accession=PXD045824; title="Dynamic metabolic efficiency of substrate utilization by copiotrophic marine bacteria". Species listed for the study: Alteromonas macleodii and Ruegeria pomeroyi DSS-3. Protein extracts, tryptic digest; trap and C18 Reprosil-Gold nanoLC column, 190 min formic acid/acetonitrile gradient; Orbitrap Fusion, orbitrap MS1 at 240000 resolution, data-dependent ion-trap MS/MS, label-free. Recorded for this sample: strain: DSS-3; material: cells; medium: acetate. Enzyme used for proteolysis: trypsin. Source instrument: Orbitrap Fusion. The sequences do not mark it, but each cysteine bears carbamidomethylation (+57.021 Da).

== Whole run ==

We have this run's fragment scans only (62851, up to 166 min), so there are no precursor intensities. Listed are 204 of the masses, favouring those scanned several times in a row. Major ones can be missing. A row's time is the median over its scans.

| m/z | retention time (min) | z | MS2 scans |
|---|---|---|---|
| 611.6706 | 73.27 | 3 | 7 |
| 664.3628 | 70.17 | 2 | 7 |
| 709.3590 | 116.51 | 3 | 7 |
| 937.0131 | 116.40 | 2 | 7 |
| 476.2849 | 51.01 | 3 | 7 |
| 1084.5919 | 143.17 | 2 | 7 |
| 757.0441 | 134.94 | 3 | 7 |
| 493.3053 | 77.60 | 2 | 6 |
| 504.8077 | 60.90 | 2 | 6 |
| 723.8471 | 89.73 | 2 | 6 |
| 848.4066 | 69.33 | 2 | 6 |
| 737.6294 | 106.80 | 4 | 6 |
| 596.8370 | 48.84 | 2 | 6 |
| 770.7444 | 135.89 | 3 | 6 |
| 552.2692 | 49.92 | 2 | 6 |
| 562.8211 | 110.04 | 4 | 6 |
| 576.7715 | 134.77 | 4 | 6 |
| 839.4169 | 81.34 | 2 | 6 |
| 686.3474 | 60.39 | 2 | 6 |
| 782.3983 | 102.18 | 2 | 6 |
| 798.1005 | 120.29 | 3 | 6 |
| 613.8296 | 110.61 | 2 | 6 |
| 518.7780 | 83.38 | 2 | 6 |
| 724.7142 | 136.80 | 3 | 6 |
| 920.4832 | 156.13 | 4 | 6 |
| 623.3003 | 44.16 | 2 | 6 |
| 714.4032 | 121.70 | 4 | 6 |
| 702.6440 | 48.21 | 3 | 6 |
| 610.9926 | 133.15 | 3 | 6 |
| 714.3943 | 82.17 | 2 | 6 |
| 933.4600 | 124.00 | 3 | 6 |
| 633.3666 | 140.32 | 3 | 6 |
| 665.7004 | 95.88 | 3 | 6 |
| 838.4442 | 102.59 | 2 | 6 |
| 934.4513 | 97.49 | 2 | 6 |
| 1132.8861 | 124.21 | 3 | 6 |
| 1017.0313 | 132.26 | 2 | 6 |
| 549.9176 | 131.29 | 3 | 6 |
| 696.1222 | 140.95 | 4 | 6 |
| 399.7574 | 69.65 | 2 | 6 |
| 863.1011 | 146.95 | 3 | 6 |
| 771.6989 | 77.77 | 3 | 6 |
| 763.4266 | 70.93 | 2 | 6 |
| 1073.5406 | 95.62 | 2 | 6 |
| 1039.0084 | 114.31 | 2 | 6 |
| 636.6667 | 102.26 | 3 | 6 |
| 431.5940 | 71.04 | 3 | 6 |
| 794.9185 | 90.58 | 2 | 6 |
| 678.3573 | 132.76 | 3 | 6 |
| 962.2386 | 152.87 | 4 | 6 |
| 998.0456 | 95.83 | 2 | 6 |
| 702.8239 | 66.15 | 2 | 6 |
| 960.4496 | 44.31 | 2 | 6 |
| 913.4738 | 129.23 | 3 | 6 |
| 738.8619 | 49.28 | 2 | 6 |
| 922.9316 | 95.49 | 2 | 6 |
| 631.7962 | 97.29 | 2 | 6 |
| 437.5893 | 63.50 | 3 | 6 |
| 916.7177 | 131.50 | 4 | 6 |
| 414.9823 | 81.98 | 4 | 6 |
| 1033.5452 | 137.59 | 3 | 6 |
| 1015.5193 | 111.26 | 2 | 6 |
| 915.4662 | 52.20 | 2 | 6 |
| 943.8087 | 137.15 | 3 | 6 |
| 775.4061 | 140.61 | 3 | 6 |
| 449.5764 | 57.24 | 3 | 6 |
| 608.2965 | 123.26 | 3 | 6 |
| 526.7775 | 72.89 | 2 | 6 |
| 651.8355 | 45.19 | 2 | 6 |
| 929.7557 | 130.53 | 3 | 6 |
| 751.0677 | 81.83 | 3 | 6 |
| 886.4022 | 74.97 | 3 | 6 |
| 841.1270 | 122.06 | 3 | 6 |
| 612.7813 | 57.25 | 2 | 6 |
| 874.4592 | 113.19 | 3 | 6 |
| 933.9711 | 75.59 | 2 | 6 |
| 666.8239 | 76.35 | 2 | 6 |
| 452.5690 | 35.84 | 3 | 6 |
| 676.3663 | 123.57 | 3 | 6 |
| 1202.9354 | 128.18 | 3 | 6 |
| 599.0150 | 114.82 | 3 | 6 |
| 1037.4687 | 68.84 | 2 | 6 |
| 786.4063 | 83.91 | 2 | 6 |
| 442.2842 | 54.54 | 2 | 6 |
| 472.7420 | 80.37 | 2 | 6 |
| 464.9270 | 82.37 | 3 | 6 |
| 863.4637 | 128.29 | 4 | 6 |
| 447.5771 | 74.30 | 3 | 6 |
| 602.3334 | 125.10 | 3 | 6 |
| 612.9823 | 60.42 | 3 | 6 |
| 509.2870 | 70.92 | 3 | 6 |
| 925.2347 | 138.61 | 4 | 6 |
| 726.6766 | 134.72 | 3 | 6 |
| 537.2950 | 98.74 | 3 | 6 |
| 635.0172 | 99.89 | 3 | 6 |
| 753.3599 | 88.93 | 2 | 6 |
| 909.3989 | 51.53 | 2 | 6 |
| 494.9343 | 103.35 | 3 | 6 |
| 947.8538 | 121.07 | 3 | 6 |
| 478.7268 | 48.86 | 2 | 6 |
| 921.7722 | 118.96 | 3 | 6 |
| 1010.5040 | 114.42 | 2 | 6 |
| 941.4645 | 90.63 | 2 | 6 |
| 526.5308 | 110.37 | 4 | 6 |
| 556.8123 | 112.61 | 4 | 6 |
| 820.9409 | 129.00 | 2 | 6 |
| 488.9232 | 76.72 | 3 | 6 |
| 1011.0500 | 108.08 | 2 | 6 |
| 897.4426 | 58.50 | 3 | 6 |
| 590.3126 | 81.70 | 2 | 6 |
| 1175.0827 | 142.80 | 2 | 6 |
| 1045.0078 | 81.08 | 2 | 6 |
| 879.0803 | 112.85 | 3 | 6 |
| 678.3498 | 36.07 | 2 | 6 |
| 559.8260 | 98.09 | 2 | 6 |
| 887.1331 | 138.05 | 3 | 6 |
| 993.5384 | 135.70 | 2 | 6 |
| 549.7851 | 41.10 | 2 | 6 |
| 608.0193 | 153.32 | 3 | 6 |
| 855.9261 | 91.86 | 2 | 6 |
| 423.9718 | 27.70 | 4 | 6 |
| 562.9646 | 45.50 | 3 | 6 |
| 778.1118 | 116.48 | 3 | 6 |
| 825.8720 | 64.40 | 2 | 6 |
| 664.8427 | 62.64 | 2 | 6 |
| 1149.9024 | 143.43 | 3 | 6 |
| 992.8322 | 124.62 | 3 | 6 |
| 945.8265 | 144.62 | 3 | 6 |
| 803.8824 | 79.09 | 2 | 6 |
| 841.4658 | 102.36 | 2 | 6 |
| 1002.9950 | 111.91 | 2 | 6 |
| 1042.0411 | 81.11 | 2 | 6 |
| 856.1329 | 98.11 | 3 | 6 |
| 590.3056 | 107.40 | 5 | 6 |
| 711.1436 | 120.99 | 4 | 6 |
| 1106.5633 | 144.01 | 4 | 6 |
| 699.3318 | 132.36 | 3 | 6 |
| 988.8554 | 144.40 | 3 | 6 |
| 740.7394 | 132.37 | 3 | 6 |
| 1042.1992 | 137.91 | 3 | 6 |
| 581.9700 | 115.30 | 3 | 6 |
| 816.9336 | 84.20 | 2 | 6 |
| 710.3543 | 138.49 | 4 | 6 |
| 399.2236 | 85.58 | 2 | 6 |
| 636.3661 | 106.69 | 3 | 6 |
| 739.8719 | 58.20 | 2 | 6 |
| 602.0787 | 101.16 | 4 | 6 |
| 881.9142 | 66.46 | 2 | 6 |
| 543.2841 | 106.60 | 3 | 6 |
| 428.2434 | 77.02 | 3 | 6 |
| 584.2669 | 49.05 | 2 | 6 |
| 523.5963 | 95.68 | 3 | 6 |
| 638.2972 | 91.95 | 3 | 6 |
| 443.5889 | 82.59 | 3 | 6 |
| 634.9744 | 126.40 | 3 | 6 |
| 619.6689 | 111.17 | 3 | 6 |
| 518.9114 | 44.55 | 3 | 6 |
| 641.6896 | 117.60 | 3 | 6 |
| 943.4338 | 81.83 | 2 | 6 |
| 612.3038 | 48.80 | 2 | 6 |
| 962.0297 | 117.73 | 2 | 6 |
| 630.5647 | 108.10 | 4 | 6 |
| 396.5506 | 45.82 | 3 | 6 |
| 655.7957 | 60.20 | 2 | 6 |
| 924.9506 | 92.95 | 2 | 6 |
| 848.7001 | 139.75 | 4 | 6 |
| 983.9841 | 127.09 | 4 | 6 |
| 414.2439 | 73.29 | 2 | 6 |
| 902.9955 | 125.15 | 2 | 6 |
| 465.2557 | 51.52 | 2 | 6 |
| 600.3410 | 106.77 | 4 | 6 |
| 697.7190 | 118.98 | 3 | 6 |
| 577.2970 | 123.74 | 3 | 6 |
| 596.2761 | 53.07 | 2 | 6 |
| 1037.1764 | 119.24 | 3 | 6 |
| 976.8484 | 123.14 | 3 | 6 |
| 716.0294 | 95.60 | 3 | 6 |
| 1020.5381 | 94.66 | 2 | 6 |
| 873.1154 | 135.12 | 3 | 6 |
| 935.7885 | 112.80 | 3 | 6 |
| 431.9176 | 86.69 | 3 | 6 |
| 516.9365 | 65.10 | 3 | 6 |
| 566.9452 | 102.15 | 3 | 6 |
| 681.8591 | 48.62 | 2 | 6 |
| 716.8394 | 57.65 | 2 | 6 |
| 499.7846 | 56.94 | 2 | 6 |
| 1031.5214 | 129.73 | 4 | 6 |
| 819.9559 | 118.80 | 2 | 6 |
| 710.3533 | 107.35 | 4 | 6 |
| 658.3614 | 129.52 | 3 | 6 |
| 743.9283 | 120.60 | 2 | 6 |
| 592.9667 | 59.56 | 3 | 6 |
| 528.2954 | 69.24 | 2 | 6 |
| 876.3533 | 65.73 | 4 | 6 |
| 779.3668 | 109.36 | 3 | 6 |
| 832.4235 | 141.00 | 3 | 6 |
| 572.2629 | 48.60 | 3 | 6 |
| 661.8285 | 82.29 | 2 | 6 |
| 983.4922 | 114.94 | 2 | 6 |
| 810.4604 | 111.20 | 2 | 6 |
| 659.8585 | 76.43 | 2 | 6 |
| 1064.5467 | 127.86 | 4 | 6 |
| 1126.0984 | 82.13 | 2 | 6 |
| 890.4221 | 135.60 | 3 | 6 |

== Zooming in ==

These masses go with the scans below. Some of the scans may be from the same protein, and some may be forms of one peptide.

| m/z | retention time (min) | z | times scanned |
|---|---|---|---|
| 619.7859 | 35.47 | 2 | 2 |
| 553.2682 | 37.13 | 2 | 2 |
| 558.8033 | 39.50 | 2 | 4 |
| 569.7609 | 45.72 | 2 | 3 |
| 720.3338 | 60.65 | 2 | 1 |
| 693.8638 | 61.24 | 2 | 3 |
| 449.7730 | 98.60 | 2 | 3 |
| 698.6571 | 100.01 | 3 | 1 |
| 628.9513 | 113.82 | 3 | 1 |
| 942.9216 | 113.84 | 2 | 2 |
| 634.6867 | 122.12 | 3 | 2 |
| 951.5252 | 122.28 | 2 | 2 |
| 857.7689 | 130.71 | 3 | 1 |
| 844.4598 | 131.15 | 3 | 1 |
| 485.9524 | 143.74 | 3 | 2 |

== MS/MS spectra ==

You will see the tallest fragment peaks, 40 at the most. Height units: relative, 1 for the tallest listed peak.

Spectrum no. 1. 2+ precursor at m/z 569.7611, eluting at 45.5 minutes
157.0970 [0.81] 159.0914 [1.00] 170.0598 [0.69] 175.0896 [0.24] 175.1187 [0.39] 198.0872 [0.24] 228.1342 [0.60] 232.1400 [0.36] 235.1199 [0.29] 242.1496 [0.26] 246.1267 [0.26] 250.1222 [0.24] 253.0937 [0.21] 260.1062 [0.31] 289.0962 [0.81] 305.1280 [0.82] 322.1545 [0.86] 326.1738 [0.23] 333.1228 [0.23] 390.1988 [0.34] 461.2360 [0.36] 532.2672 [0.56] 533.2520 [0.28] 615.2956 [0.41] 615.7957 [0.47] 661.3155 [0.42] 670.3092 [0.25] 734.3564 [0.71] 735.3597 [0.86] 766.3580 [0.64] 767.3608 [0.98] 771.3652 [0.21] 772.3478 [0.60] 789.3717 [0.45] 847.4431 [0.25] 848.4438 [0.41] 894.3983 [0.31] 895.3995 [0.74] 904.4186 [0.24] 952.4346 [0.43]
Top candidate: WYQEAANEK, 99%
From: SMc04008-like domain-containing protein (SPO3602, Q5LMG1)
Peak annotations: 159.0914 = imm W, 322.1545 = a2, 390.1988 = y3, 461.2360 = y4, 532.2672 = y5, 661.3155 = y6, 771.3652 = y7-H2O, 772.3478 = y7-NH3, 789.3717 = y7, 952.4346 = y8

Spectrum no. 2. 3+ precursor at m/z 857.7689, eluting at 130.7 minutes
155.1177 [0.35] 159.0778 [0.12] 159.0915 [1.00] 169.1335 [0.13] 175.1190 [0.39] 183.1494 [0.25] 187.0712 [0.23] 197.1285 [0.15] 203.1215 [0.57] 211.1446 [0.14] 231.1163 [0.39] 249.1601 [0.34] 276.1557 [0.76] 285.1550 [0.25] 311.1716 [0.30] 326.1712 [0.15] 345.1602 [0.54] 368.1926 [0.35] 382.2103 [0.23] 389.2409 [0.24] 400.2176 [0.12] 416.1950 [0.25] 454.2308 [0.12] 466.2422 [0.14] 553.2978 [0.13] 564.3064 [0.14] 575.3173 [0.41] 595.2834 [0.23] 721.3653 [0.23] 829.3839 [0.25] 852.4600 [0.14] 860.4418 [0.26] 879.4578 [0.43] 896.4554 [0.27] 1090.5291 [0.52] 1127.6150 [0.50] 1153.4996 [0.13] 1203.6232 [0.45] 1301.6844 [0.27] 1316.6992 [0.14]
Top candidate: VMNAPVNGIWSTSSPLDQVWLKE, 90%
From: N-acetyltaurine ABC transporter, periplasmic binding protein (naaA, Q5LVP0)
Peak annotations: 159.0915 = imm W, 169.1335 = int PV-CO, 183.1494 = int PL-CO, 197.1285 = int PV, 203.1215 = a2, 211.1446 = int PL, 231.1163 = b2, 276.1557 = y2, 285.1550 = int NGI, 311.1716 = int PVN, 326.1712 = int PLD, 345.1602 = b3, 368.1926 = int PVNG, 382.2103 = int NAPV, 389.2409 = y3, 416.1950 = b4, 454.2308 = int PLDQ, 553.2978 = int PLDQV, 564.3064 = y9++, 575.3173 = y4, 595.2834 = b6-NH3, 896.4554 = b9, 1127.6150 = y9, 1203.6232 = b22-H2O++, 1301.6844 = y11

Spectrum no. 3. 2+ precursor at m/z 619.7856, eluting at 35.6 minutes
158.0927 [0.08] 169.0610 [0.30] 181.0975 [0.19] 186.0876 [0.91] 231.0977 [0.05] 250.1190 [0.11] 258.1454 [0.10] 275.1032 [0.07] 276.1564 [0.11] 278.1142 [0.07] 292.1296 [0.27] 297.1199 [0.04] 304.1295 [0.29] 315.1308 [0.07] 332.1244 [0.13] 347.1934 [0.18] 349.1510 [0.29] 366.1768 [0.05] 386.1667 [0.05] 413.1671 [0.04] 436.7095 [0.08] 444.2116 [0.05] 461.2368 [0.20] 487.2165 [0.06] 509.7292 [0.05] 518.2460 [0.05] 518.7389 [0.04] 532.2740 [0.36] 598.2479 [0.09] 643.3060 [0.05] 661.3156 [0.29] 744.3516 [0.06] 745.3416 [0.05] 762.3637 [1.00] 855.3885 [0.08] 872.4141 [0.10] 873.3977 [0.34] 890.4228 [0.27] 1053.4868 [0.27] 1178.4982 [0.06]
Top candidate: ANYQTEANAEK, 99%
From: SMc04008-like domain-containing protein (SPO3602, Q5LMG1)
Peak annotations: 158.0927 = a2, 169.0610 = b2-NH3, 186.0876 = b2, 231.0977 = int TE, 250.1190 = int NY-CO, 258.1454 = y2-H2O, 276.1564 = y2, 278.1142 = int NY, 292.1296 = int YQ, 297.1199 = int EAN-H2O, 315.1308 = int EAN, 332.1244 = b3-NH3, 347.1934 = y3, 349.1510 = b3, 386.1667 = int EANA, 436.7095 = y8-H2O++, 444.2116 = y4-NH3, 461.2368 = y4, 518.2460 = y9-H2O++, 518.7389 = y9-NH3++, 532.2740 = y5, 643.3060 = y6-H2O, 661.3156 = y6, 744.3516 = y7-H2O, 745.3416 = y7-NH3, 762.3637 = y7, 872.4141 = y8-H2O, 873.3977 = y8-NH3, 890.4228 = y8, 1053.4868 = y9

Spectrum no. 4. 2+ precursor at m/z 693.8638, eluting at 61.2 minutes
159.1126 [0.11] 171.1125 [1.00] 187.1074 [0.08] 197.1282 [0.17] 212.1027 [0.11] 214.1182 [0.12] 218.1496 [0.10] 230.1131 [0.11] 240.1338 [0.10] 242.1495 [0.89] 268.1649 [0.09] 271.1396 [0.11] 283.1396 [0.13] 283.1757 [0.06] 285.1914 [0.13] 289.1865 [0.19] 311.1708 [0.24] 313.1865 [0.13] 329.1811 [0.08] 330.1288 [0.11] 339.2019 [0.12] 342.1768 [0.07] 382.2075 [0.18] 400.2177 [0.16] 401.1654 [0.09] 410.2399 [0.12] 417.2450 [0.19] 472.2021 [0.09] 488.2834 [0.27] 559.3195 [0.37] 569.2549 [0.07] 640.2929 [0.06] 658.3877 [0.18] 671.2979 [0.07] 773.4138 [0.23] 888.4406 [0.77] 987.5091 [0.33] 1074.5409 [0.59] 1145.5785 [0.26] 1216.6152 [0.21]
Top candidate: VAAASVDDVAAQAAK, 99%
From: Tetracycline resistance protein (SPO2197, Q5LRD2)
Peak annotations: 159.1126 = int SV-CO, 171.1125 = b2, 187.1074 = int SV, 212.1027 = int AAS-H2O, 214.1182 = int AAA, 218.1496 = y2, 230.1131 = int AAS, 242.1495 = b3, 271.1396 = int AAQ, 285.1914 = a4, 289.1865 = y3, 313.1865 = b4, 329.1811 = int AASV, 330.1288 = int VDD, 342.1768 = int AAQA, 382.2075 = b5-H2O, 400.2177 = b5, 401.1654 = int DDVA, 417.2450 = y4, 488.2834 = y5, 559.3195 = y6, 658.3877 = y7, 773.4138 = y8, 888.4406 = y9, 987.5091 = y10, 1074.5409 = y11, 1145.5785 = y12, 1216.6152 = y13

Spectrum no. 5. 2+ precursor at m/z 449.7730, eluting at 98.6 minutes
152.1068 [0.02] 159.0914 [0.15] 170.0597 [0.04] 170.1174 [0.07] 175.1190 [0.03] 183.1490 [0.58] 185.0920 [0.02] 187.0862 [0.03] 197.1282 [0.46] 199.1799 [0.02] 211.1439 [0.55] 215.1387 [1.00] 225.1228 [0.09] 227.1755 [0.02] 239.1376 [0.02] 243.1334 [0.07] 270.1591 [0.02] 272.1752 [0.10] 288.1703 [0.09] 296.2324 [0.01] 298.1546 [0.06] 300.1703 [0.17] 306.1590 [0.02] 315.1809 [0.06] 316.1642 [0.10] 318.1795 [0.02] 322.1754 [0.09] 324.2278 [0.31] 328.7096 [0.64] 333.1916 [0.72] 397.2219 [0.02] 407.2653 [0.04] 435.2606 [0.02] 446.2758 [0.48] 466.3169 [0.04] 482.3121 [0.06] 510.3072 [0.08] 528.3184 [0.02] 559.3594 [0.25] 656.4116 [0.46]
Top candidate: ELPIIWK, 98%
From: Tetracycline resistance protein (SPO2197, Q5LRD2)
Peak annotations: 159.0914 = imm W, 183.1490 = int LP-CO, 199.1799 = int II-CO, 211.1439 = int LP, 215.1387 = a2, 225.1228 = b2-H2O, 227.1755 = int II, 243.1334 = b2, 272.1752 = int IW-CO, 300.1703 = int IW, 315.1809 = y2-H2O, 316.1642 = y2-NH3, 322.1754 = b3-H2O, 324.2278 = int LPI, 328.7096 = y5++, 333.1916 = y2, 435.2606 = b4-H2O, 446.2758 = y3, 510.3072 = int PIIW, 559.3594 = y4, 656.4116 = y5

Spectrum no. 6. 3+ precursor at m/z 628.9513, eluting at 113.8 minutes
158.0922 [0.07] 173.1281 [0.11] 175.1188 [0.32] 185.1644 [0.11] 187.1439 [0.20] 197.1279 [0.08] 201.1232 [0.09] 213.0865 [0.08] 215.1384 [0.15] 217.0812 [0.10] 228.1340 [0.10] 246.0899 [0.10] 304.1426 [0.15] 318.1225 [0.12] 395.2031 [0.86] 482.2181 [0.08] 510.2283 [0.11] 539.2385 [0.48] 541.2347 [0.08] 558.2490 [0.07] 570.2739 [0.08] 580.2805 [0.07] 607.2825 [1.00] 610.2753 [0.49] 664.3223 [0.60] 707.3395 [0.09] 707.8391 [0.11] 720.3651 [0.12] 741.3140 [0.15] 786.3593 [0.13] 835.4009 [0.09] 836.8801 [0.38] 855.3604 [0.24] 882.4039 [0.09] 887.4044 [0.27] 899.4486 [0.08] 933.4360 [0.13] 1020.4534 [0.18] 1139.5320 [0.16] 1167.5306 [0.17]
Top candidate: TDVQNIDLMNMAGFCR, 99%
From: SMc04008-like domain-containing protein (SPO3602, Q5LMG1)
Peak annotations: 158.0922 = y1-NH3, 175.1188 = y1, 217.0812 = b2, 318.1225 = y2-NH3, 482.2181 = y3, 539.2385 = y4, 558.2490 = b5, 610.2753 = y5, 741.3140 = y6, 786.3593 = b7, 855.3604 = y7, 899.4486 = b8

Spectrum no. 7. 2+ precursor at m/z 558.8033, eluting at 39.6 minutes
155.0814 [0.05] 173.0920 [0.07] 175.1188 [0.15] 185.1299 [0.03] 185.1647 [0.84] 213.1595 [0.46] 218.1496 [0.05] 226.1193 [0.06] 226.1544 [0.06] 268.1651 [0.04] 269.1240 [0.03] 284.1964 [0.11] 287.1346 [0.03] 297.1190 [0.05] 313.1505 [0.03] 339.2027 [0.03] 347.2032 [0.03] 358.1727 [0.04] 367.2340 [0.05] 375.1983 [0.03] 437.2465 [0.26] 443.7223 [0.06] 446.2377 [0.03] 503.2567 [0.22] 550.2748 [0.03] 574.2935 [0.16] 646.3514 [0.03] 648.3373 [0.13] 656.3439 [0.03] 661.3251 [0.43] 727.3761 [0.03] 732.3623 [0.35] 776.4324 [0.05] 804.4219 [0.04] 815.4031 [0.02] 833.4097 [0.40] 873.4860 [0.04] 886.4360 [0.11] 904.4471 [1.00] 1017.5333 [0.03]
Top candidate: VIATASAGAAER, 99%
From: Oxidoreductase, zinc-binding dehydrogenase family (SPO0616, Q5LVS9)
Peak annotations: 155.0814 = int AT-H2O, 173.0920 = int AT, 175.1188 = y1, 185.1299 = int IA, 185.1647 = a2, 213.1595 = b2, 284.1964 = b3, 287.1346 = y2-NH3, 358.1727 = y3-NH3, 367.2340 = b4-H2O, 375.1983 = y3, 443.7223 = y10-H2O++, 446.2377 = y4, 503.2567 = y5, 574.2935 = y6, 661.3251 = y7, 732.3623 = y8, 815.4031 = y9-H2O, 833.4097 = y9, 886.4360 = y10-H2O, 904.4471 = y10, 1017.5333 = y11

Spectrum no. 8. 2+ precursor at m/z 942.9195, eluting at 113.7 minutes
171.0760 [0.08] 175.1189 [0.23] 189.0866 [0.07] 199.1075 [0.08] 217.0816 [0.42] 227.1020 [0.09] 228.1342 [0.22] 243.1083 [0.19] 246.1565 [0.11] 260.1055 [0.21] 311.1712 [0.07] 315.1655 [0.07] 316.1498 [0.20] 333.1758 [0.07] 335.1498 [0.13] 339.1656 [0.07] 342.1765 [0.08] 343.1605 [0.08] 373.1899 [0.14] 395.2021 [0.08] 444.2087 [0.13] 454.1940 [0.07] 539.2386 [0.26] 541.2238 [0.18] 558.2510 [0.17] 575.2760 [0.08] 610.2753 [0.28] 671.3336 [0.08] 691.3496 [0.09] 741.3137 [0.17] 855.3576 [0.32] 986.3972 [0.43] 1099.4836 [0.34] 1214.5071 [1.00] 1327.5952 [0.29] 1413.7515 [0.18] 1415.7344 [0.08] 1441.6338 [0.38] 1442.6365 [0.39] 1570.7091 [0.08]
Same neutral mass as scan 6, in a different charge state and at about the same time. The peaks in common include that scan's b2, b5, y1, y4, y5, y6 and y7.
Top candidate: TDVQNIDLMNMAGFCR, 99%
From: SMc04008-like domain-containing protein (SPO3602, Q5LMG1)
Peak annotations: 175.1189 = y1, 189.0866 = a2, 217.0816 = b2, 228.1342 = int VQ, 243.1083 = int QN, 260.1055 = int MAG, 316.1498 = b3, 335.1498 = y2, 342.1765 = int VQN, 343.1605 = int DVQ, 444.2087 = b4, 539.2386 = y4, 541.2238 = b5-NH3, 558.2510 = b5, 610.2753 = y5, 671.3336 = b6, 741.3137 = y6, 855.3576 = y7, 986.3972 = y8, 1099.4836 = y9, 1214.5071 = y10, 1327.5952 = y11, 1441.6338 = y12, 1442.6365 = y12 isotope

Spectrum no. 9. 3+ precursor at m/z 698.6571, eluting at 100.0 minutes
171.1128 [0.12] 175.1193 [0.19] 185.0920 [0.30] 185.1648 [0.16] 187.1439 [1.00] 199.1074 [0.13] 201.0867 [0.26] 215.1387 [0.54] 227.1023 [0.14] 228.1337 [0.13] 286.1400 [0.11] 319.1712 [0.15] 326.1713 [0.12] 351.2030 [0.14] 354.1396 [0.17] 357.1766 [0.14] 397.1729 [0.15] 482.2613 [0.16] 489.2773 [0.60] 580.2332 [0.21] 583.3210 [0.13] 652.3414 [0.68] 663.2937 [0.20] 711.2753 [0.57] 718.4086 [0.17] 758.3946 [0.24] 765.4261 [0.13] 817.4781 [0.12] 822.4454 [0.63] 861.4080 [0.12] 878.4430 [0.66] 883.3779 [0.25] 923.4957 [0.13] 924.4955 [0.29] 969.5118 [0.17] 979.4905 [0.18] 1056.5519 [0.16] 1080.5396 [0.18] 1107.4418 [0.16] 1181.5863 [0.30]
Top candidate: HTDPEMPTESFGLYGLSGR, 99%
From: Membrane protein, putative (SPO0123, Q5LWS7)
Peak annotations: 175.1193 = y1, 319.1712 = y3, 354.1396 = b3, 489.2773 = y5, 580.2332 = b5, 652.3414 = y6, 711.2753 = b6, 765.4261 = y7, 822.4454 = y8, 969.5118 = y9, 1056.5519 = y10, 1107.4418 = b10-H2O

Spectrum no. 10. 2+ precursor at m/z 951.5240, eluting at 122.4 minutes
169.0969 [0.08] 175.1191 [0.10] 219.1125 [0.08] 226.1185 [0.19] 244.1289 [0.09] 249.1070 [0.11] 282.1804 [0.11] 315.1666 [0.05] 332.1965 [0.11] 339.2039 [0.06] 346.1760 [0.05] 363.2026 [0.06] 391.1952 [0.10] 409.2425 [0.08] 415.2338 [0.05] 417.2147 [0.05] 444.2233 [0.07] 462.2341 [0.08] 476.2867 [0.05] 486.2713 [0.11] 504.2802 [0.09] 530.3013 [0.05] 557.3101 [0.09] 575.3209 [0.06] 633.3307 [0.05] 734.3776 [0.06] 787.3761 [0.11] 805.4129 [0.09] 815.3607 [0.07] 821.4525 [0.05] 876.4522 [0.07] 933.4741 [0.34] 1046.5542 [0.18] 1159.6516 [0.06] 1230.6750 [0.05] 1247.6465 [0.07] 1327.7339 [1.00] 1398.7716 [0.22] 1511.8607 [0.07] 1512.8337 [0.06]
Top candidate: ATAFLAPALIGAATAATGSAR, 99%
From: Membrane protein, putative (SPO0123, Q5LWS7)
Peak annotations: 169.0969 = int AP, 175.1191 = y1, 219.1125 = int AF, 226.1185 = b3-H2O, 244.1289 = b3, 282.1804 = int LAP, 315.1666 = int AATA, 332.1965 = int AFL, 363.2026 = a4, 391.1952 = b4, 476.2867 = a5, 486.2713 = b5-H2O, 504.2802 = b5, 557.3101 = b6-H2O, 575.3209 = b6, 633.3307 = y7, 734.3776 = y8, 805.4129 = y9, 821.4525 = y18-NH3++, 876.4522 = y10, 933.4741 = y11, 1046.5542 = y12, 1159.6516 = y13, 1230.6750 = y14, 1327.7339 = y15, 1398.7716 = y16, 1511.8607 = y17, 1512.8337 = b17

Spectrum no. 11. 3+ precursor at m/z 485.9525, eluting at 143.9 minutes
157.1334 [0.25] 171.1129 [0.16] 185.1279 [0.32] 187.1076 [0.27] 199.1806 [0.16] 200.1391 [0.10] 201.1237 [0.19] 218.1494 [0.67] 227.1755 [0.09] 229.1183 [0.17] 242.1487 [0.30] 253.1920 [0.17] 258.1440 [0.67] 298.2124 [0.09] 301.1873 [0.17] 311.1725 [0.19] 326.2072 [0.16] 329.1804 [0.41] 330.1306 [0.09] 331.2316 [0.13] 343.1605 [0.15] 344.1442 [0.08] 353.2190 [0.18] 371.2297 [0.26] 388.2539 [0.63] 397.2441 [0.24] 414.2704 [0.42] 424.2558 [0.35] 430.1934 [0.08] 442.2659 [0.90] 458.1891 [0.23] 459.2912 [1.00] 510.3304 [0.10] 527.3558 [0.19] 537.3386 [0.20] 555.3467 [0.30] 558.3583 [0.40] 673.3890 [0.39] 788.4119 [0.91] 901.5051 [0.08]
Top candidate: SGLLALLDDVAGIAK, 99%
From: Tetracycline resistance protein (SPO2197, Q5LRD2)
Peak annotations: 157.1334 = int LA-CO, 171.1129 = int GL, 185.1279 = int LA, 199.1806 = int LL-CO, 200.1391 = y2-H2O, 201.1237 = y2-NH3, 218.1494 = y2, 227.1755 = int LL, 229.1183 = int LD, 242.1487 = int AGI, 258.1440 = b3, 298.2124 = int LLA, 330.1306 = int DDV, 331.2316 = y3, 343.1605 = int DVAG, 344.1442 = int LDD, 353.2190 = b4-H2O, 371.2297 = b4, 388.2539 = y4, 414.2704 = a5, 424.2558 = b5-H2O, 442.2659 = b5, 459.2912 = y5, 527.3558 = a6, 537.3386 = b6-H2O, 555.3467 = b6, 558.3583 = y6, 673.3890 = y7, 788.4119 = y8, 901.5051 = y9

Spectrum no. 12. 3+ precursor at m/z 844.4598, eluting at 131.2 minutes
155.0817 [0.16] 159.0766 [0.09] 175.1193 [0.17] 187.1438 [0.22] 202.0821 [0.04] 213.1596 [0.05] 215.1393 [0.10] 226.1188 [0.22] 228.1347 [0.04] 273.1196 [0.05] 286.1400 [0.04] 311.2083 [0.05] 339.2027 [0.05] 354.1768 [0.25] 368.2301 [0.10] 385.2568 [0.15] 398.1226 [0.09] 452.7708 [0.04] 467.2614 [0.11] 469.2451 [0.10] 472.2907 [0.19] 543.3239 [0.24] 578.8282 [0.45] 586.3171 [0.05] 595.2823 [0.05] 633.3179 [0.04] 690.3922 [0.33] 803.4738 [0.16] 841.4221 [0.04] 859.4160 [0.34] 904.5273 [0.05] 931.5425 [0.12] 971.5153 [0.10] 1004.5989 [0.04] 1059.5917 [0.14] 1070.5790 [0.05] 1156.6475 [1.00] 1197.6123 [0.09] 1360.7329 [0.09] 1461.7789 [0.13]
Top candidate: TLNSAVQSGIVTGFPGAQLFASPLR, 99%
From: N-acetyltaurine ABC transporter, periplasmic binding protein (naaA, Q5LVP0)
Peak annotations: 155.0817 = int PG, 159.0766 = int SA, 175.1193 = y1, 187.1438 = a2, 202.0821 = int NS, 213.1596 = int IV, 215.1393 = b2, 226.1188 = int PGA, 228.1347 = y4-NH3++, 273.1196 = int NSA, 354.1768 = int PGAQ, 368.2301 = y3-NH3, 385.2568 = y3, 467.2614 = int PGAQL, 469.2451 = b5-H2O, 472.2907 = y4, 543.3239 = y5, 578.8282 = y11++, 586.3171 = b6, 690.3922 = y6, 803.4738 = y7, 931.5425 = y8, 971.5153 = b10, 1059.5917 = y10, 1070.5790 = b11, 1156.6475 = y11, 1360.7329 = y13, 1461.7789 = y14

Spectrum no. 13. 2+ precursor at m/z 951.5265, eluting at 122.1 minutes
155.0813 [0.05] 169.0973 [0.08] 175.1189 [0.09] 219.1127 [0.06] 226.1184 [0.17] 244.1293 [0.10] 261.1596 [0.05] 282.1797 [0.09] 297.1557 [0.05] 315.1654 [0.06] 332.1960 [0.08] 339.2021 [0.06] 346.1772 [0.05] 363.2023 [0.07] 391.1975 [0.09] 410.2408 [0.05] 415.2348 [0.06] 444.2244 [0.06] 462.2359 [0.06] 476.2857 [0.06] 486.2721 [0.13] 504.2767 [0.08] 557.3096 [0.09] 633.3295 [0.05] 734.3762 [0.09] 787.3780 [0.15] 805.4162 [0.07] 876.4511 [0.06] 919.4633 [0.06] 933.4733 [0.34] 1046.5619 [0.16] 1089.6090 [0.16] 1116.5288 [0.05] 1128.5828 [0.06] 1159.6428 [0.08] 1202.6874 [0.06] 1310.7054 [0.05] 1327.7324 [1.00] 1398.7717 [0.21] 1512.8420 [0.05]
Same precursor as scan 10 and at about the same time. Shared peaks include that scan's y8, y9, y10, y11, y12, y13, y15 and y16.
Top candidate: ATAFLAPALIGAATAATGSAR, 99%
From: Membrane protein, putative (SPO0123, Q5LWS7)
Peak annotations: 155.0813 = b2-H2O, 169.0973 = int AP, 175.1189 = y1, 219.1127 = int AF, 226.1184 = b3-H2O, 244.1293 = b3, 261.1596 = int FL, 282.1797 = int LAP, 315.1654 = int AATA, 332.1960 = int AFL, 363.2023 = a4, 391.1975 = b4, 476.2857 = a5, 486.2721 = b5-H2O, 504.2767 = b5, 557.3096 = b6-H2O, 633.3295 = y7, 734.3762 = y8, 805.4162 = y9, 876.4511 = y10, 933.4733 = y11, 1046.5619 = y12, 1159.6428 = y13, 1310.7054 = y15-NH3, 1327.7324 = y15, 1398.7717 = y16, 1512.8420 = b17

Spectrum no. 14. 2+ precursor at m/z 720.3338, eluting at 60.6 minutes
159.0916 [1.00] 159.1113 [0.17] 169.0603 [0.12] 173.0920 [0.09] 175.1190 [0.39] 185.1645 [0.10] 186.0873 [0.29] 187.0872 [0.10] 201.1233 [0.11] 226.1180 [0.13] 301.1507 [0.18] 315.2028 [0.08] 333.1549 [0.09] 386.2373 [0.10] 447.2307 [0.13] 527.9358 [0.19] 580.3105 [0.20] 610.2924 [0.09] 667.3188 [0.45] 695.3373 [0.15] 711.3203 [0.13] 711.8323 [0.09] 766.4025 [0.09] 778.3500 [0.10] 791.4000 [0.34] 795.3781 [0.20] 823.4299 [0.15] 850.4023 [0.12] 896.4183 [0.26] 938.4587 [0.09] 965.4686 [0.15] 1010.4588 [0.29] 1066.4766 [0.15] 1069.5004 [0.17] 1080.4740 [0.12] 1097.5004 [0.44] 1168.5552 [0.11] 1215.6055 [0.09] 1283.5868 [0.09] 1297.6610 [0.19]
Top candidate: GVWSNTQGYSNAR, 99%
From: N-acetyltaurine ABC transporter, periplasmic binding protein (naaA, Q5LVP0)
Peak annotations: 159.0916 = imm W, 175.1190 = y1, 186.0873 = int QG, 447.2307 = y4, 610.2924 = y5, 667.3188 = y6, 711.3203 = p-H2O++, 711.8323 = p-NH3++, 778.3500 = y7-NH3, 795.3781 = y7, 896.4183 = y8, 1010.4588 = y9, 1080.4740 = b10, 1097.5004 = y10, 1283.5868 = y11

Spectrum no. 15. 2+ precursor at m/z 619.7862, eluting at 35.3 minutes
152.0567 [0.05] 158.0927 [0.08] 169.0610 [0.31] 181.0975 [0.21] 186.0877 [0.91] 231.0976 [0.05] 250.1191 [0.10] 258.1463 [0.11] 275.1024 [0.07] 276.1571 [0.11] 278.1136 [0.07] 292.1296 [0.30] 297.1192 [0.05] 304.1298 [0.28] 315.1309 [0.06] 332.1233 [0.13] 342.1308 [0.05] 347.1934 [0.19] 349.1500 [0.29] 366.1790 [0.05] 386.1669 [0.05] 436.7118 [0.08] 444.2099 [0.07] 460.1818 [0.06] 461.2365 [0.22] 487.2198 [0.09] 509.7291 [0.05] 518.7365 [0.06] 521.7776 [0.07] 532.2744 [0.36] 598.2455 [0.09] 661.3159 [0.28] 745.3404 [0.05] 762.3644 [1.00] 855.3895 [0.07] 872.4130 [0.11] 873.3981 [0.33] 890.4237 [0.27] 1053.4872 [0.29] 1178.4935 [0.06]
The same precursor as scan 3 and at about the same time. The peaks in common include that scan's y2, y3, y4, y5, y6, y7, y8 and y9.
Top candidate: ANYQTEANAEK, 99%
From: SMc04008-like domain-containing protein (SPO3602, Q5LMG1)
Peak annotations: 158.0927 = a2, 169.0610 = b2-NH3, 186.0877 = b2, 231.0976 = int TE, 250.1191 = int NY-CO, 258.1463 = y2-H2O, 276.1571 = y2, 278.1136 = int NY, 292.1296 = int YQ, 297.1192 = int EAN-H2O, 315.1309 = int EAN, 332.1233 = b3-NH3, 347.1934 = y3, 349.1500 = b3, 386.1669 = int EANA, 436.7118 = y8-H2O++, 444.2099 = y4-NH3, 460.1818 = b4-NH3, 461.2365 = y4, 518.7365 = y9-NH3++, 532.2744 = y5, 661.3159 = y6, 745.3404 = y7-NH3, 762.3644 = y7, 872.4130 = y8-H2O, 873.3981 = y8-NH3, 890.4237 = y8, 1053.4872 = y9

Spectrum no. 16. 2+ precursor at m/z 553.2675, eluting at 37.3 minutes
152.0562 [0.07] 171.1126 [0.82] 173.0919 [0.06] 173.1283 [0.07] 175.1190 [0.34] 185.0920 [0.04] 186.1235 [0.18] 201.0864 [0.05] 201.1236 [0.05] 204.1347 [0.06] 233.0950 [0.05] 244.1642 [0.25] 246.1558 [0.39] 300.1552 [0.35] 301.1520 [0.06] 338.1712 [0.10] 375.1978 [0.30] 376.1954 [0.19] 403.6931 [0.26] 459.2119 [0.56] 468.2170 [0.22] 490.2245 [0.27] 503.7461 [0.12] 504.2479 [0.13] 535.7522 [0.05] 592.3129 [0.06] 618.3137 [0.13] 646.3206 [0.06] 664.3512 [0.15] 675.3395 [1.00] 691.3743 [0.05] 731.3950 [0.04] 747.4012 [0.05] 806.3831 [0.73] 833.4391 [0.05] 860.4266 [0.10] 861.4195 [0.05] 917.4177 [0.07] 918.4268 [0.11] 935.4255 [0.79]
Top candidate: GIEMGKDEAR, 99%
From: SMc04008-like domain-containing protein (SPO3602, Q5LMG1)
Peak annotations: 171.1126 = b2, 173.0919 = int EA-CO, 175.1190 = y1, 186.1235 = int GK, 201.0864 = int EA, 246.1558 = y2, 300.1552 = b3, 301.1520 = y5-NH3++, 338.1712 = y6++, 375.1978 = y3, 403.6931 = y7++, 459.2119 = y8-H2O++, 468.2170 = y8++, 490.2245 = y4, 618.3137 = y5, 675.3395 = y6, 806.3831 = y7, 917.4177 = y8-H2O, 935.4255 = y8

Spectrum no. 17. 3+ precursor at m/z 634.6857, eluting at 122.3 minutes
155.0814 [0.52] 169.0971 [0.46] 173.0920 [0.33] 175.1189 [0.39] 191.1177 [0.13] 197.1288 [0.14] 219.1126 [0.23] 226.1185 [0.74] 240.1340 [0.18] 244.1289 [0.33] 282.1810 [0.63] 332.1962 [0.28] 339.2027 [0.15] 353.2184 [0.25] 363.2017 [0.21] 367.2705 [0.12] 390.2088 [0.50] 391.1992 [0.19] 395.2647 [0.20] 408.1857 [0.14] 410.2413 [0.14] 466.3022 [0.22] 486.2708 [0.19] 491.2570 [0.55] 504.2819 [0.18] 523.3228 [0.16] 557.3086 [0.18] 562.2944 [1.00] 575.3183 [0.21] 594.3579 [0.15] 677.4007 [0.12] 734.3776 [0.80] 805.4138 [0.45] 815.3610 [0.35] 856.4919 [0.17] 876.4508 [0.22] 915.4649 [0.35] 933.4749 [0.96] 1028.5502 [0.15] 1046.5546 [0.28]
The same neutral mass as scan 10, at another charge and at about the same time. The peaks in common include scan 10's b5, b6, y1, y8, y9, y10, y11 and y12.
Top candidate: ATAFLAPALIGAATAATGSAR, 99%
From: Membrane protein, putative (SPO0123, Q5LWS7)
Peak annotations: 155.0814 = b2-H2O, 169.0971 = int AP, 173.0920 = b2, 175.1189 = y1, 191.1177 = int AF-CO, 219.1126 = int AF, 226.1185 = b3-H2O, 240.1340 = int APA, 244.1289 = b3, 282.1810 = int LAP, 332.1962 = int AFL, 353.2184 = int LAPA, 363.2017 = a4, 390.2088 = y4, 391.1992 = b4, 395.2647 = int PALI, 486.2708 = b5-H2O, 491.2570 = y5, 504.2819 = b5, 523.3228 = int PALIGA, 557.3086 = b6-H2O, 562.2944 = y6, 575.3183 = b6, 734.3776 = y8, 805.4138 = y9, 856.4919 = b9, 876.4508 = y10, 915.4649 = y11-H2O, 933.4749 = y11, 1028.5502 = y12-H2O, 1046.5546 = y12

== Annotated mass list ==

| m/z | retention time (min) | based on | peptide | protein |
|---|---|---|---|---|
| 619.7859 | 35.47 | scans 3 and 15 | ANYQTEANAEK | SMc04008-like domain-containing protein (Q5LMG1) |
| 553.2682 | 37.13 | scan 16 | GIEMGKDEAR | SMc04008-like domain-containing protein (Q5LMG1) |
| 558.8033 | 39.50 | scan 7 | VIATASAGAAER | Oxidoreductase, zinc-binding dehydrogenase family (Q5LVS9) |
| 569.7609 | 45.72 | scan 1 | WYQEAANEK | SMc04008-like domain-containing protein (Q5LMG1) |
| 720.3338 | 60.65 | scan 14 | GVWSNTQGYSNAR | naaA |
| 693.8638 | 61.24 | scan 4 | VAAASVDDVAAQAAK | Tetracycline resistance protein (Q5LRD2) |
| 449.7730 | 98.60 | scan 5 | ELPIIWK | Tetracycline resistance protein (Q5LRD2) |
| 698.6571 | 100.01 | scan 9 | HTDPEMPTESFGLYGLSGR | Membrane protein, putative (Q5LWS7) |
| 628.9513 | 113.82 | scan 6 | TDVQNIDLMNMAGFCR | SMc04008-like domain-containing protein (Q5LMG1) |
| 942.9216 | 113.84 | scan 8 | TDVQNIDLMNMAGFCR | SMc04008-like domain-containing protein (Q5LMG1) |
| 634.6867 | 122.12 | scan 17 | ATAFLAPALIGAATAATGSAR | Membrane protein, putative (Q5LWS7) |
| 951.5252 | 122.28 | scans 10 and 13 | ATAFLAPALIGAATAATGSAR | Membrane protein, putative (Q5LWS7) |
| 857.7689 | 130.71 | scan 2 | VMNAPVNGIWSTSSPLDQVWLKE | naaA |
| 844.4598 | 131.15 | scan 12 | TLNSAVQSGIVTGFPGAQLFASPLR | naaA |
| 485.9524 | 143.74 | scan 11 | SGLLALLDDVAGIAK | Tetracycline resistance protein (Q5LRD2) |

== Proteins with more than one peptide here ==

- Scans 1, 3, 6, 8, 15 and 16: 4 peptides of SMc04008-like domain-containing protein (SPO3602, Q5LMG1). These scans cover residues 26-41, 47-65 and 78-88 of its 104 residues.
- Scans 2, 12 and 14: 3 peptides of N-acetyltaurine ABC transporter, periplasmic binding protein (naaA, Q5LVP0). These scans cover residues 44-68, 440-452 and 502-524 of its 524 residues.
- Scans 4, 5 and 11: 3 peptides of Tetracycline resistance protein (SPO2197, Q5LRD2). These scans cover residues 2-31 and 59-65 of its 326 residues.
- Scans 9, 10, 13 and 17: 2 peptides of Membrane protein, putative (SPO0123, Q5LWS7). These scans cover residues 388-427 of its 454 residues.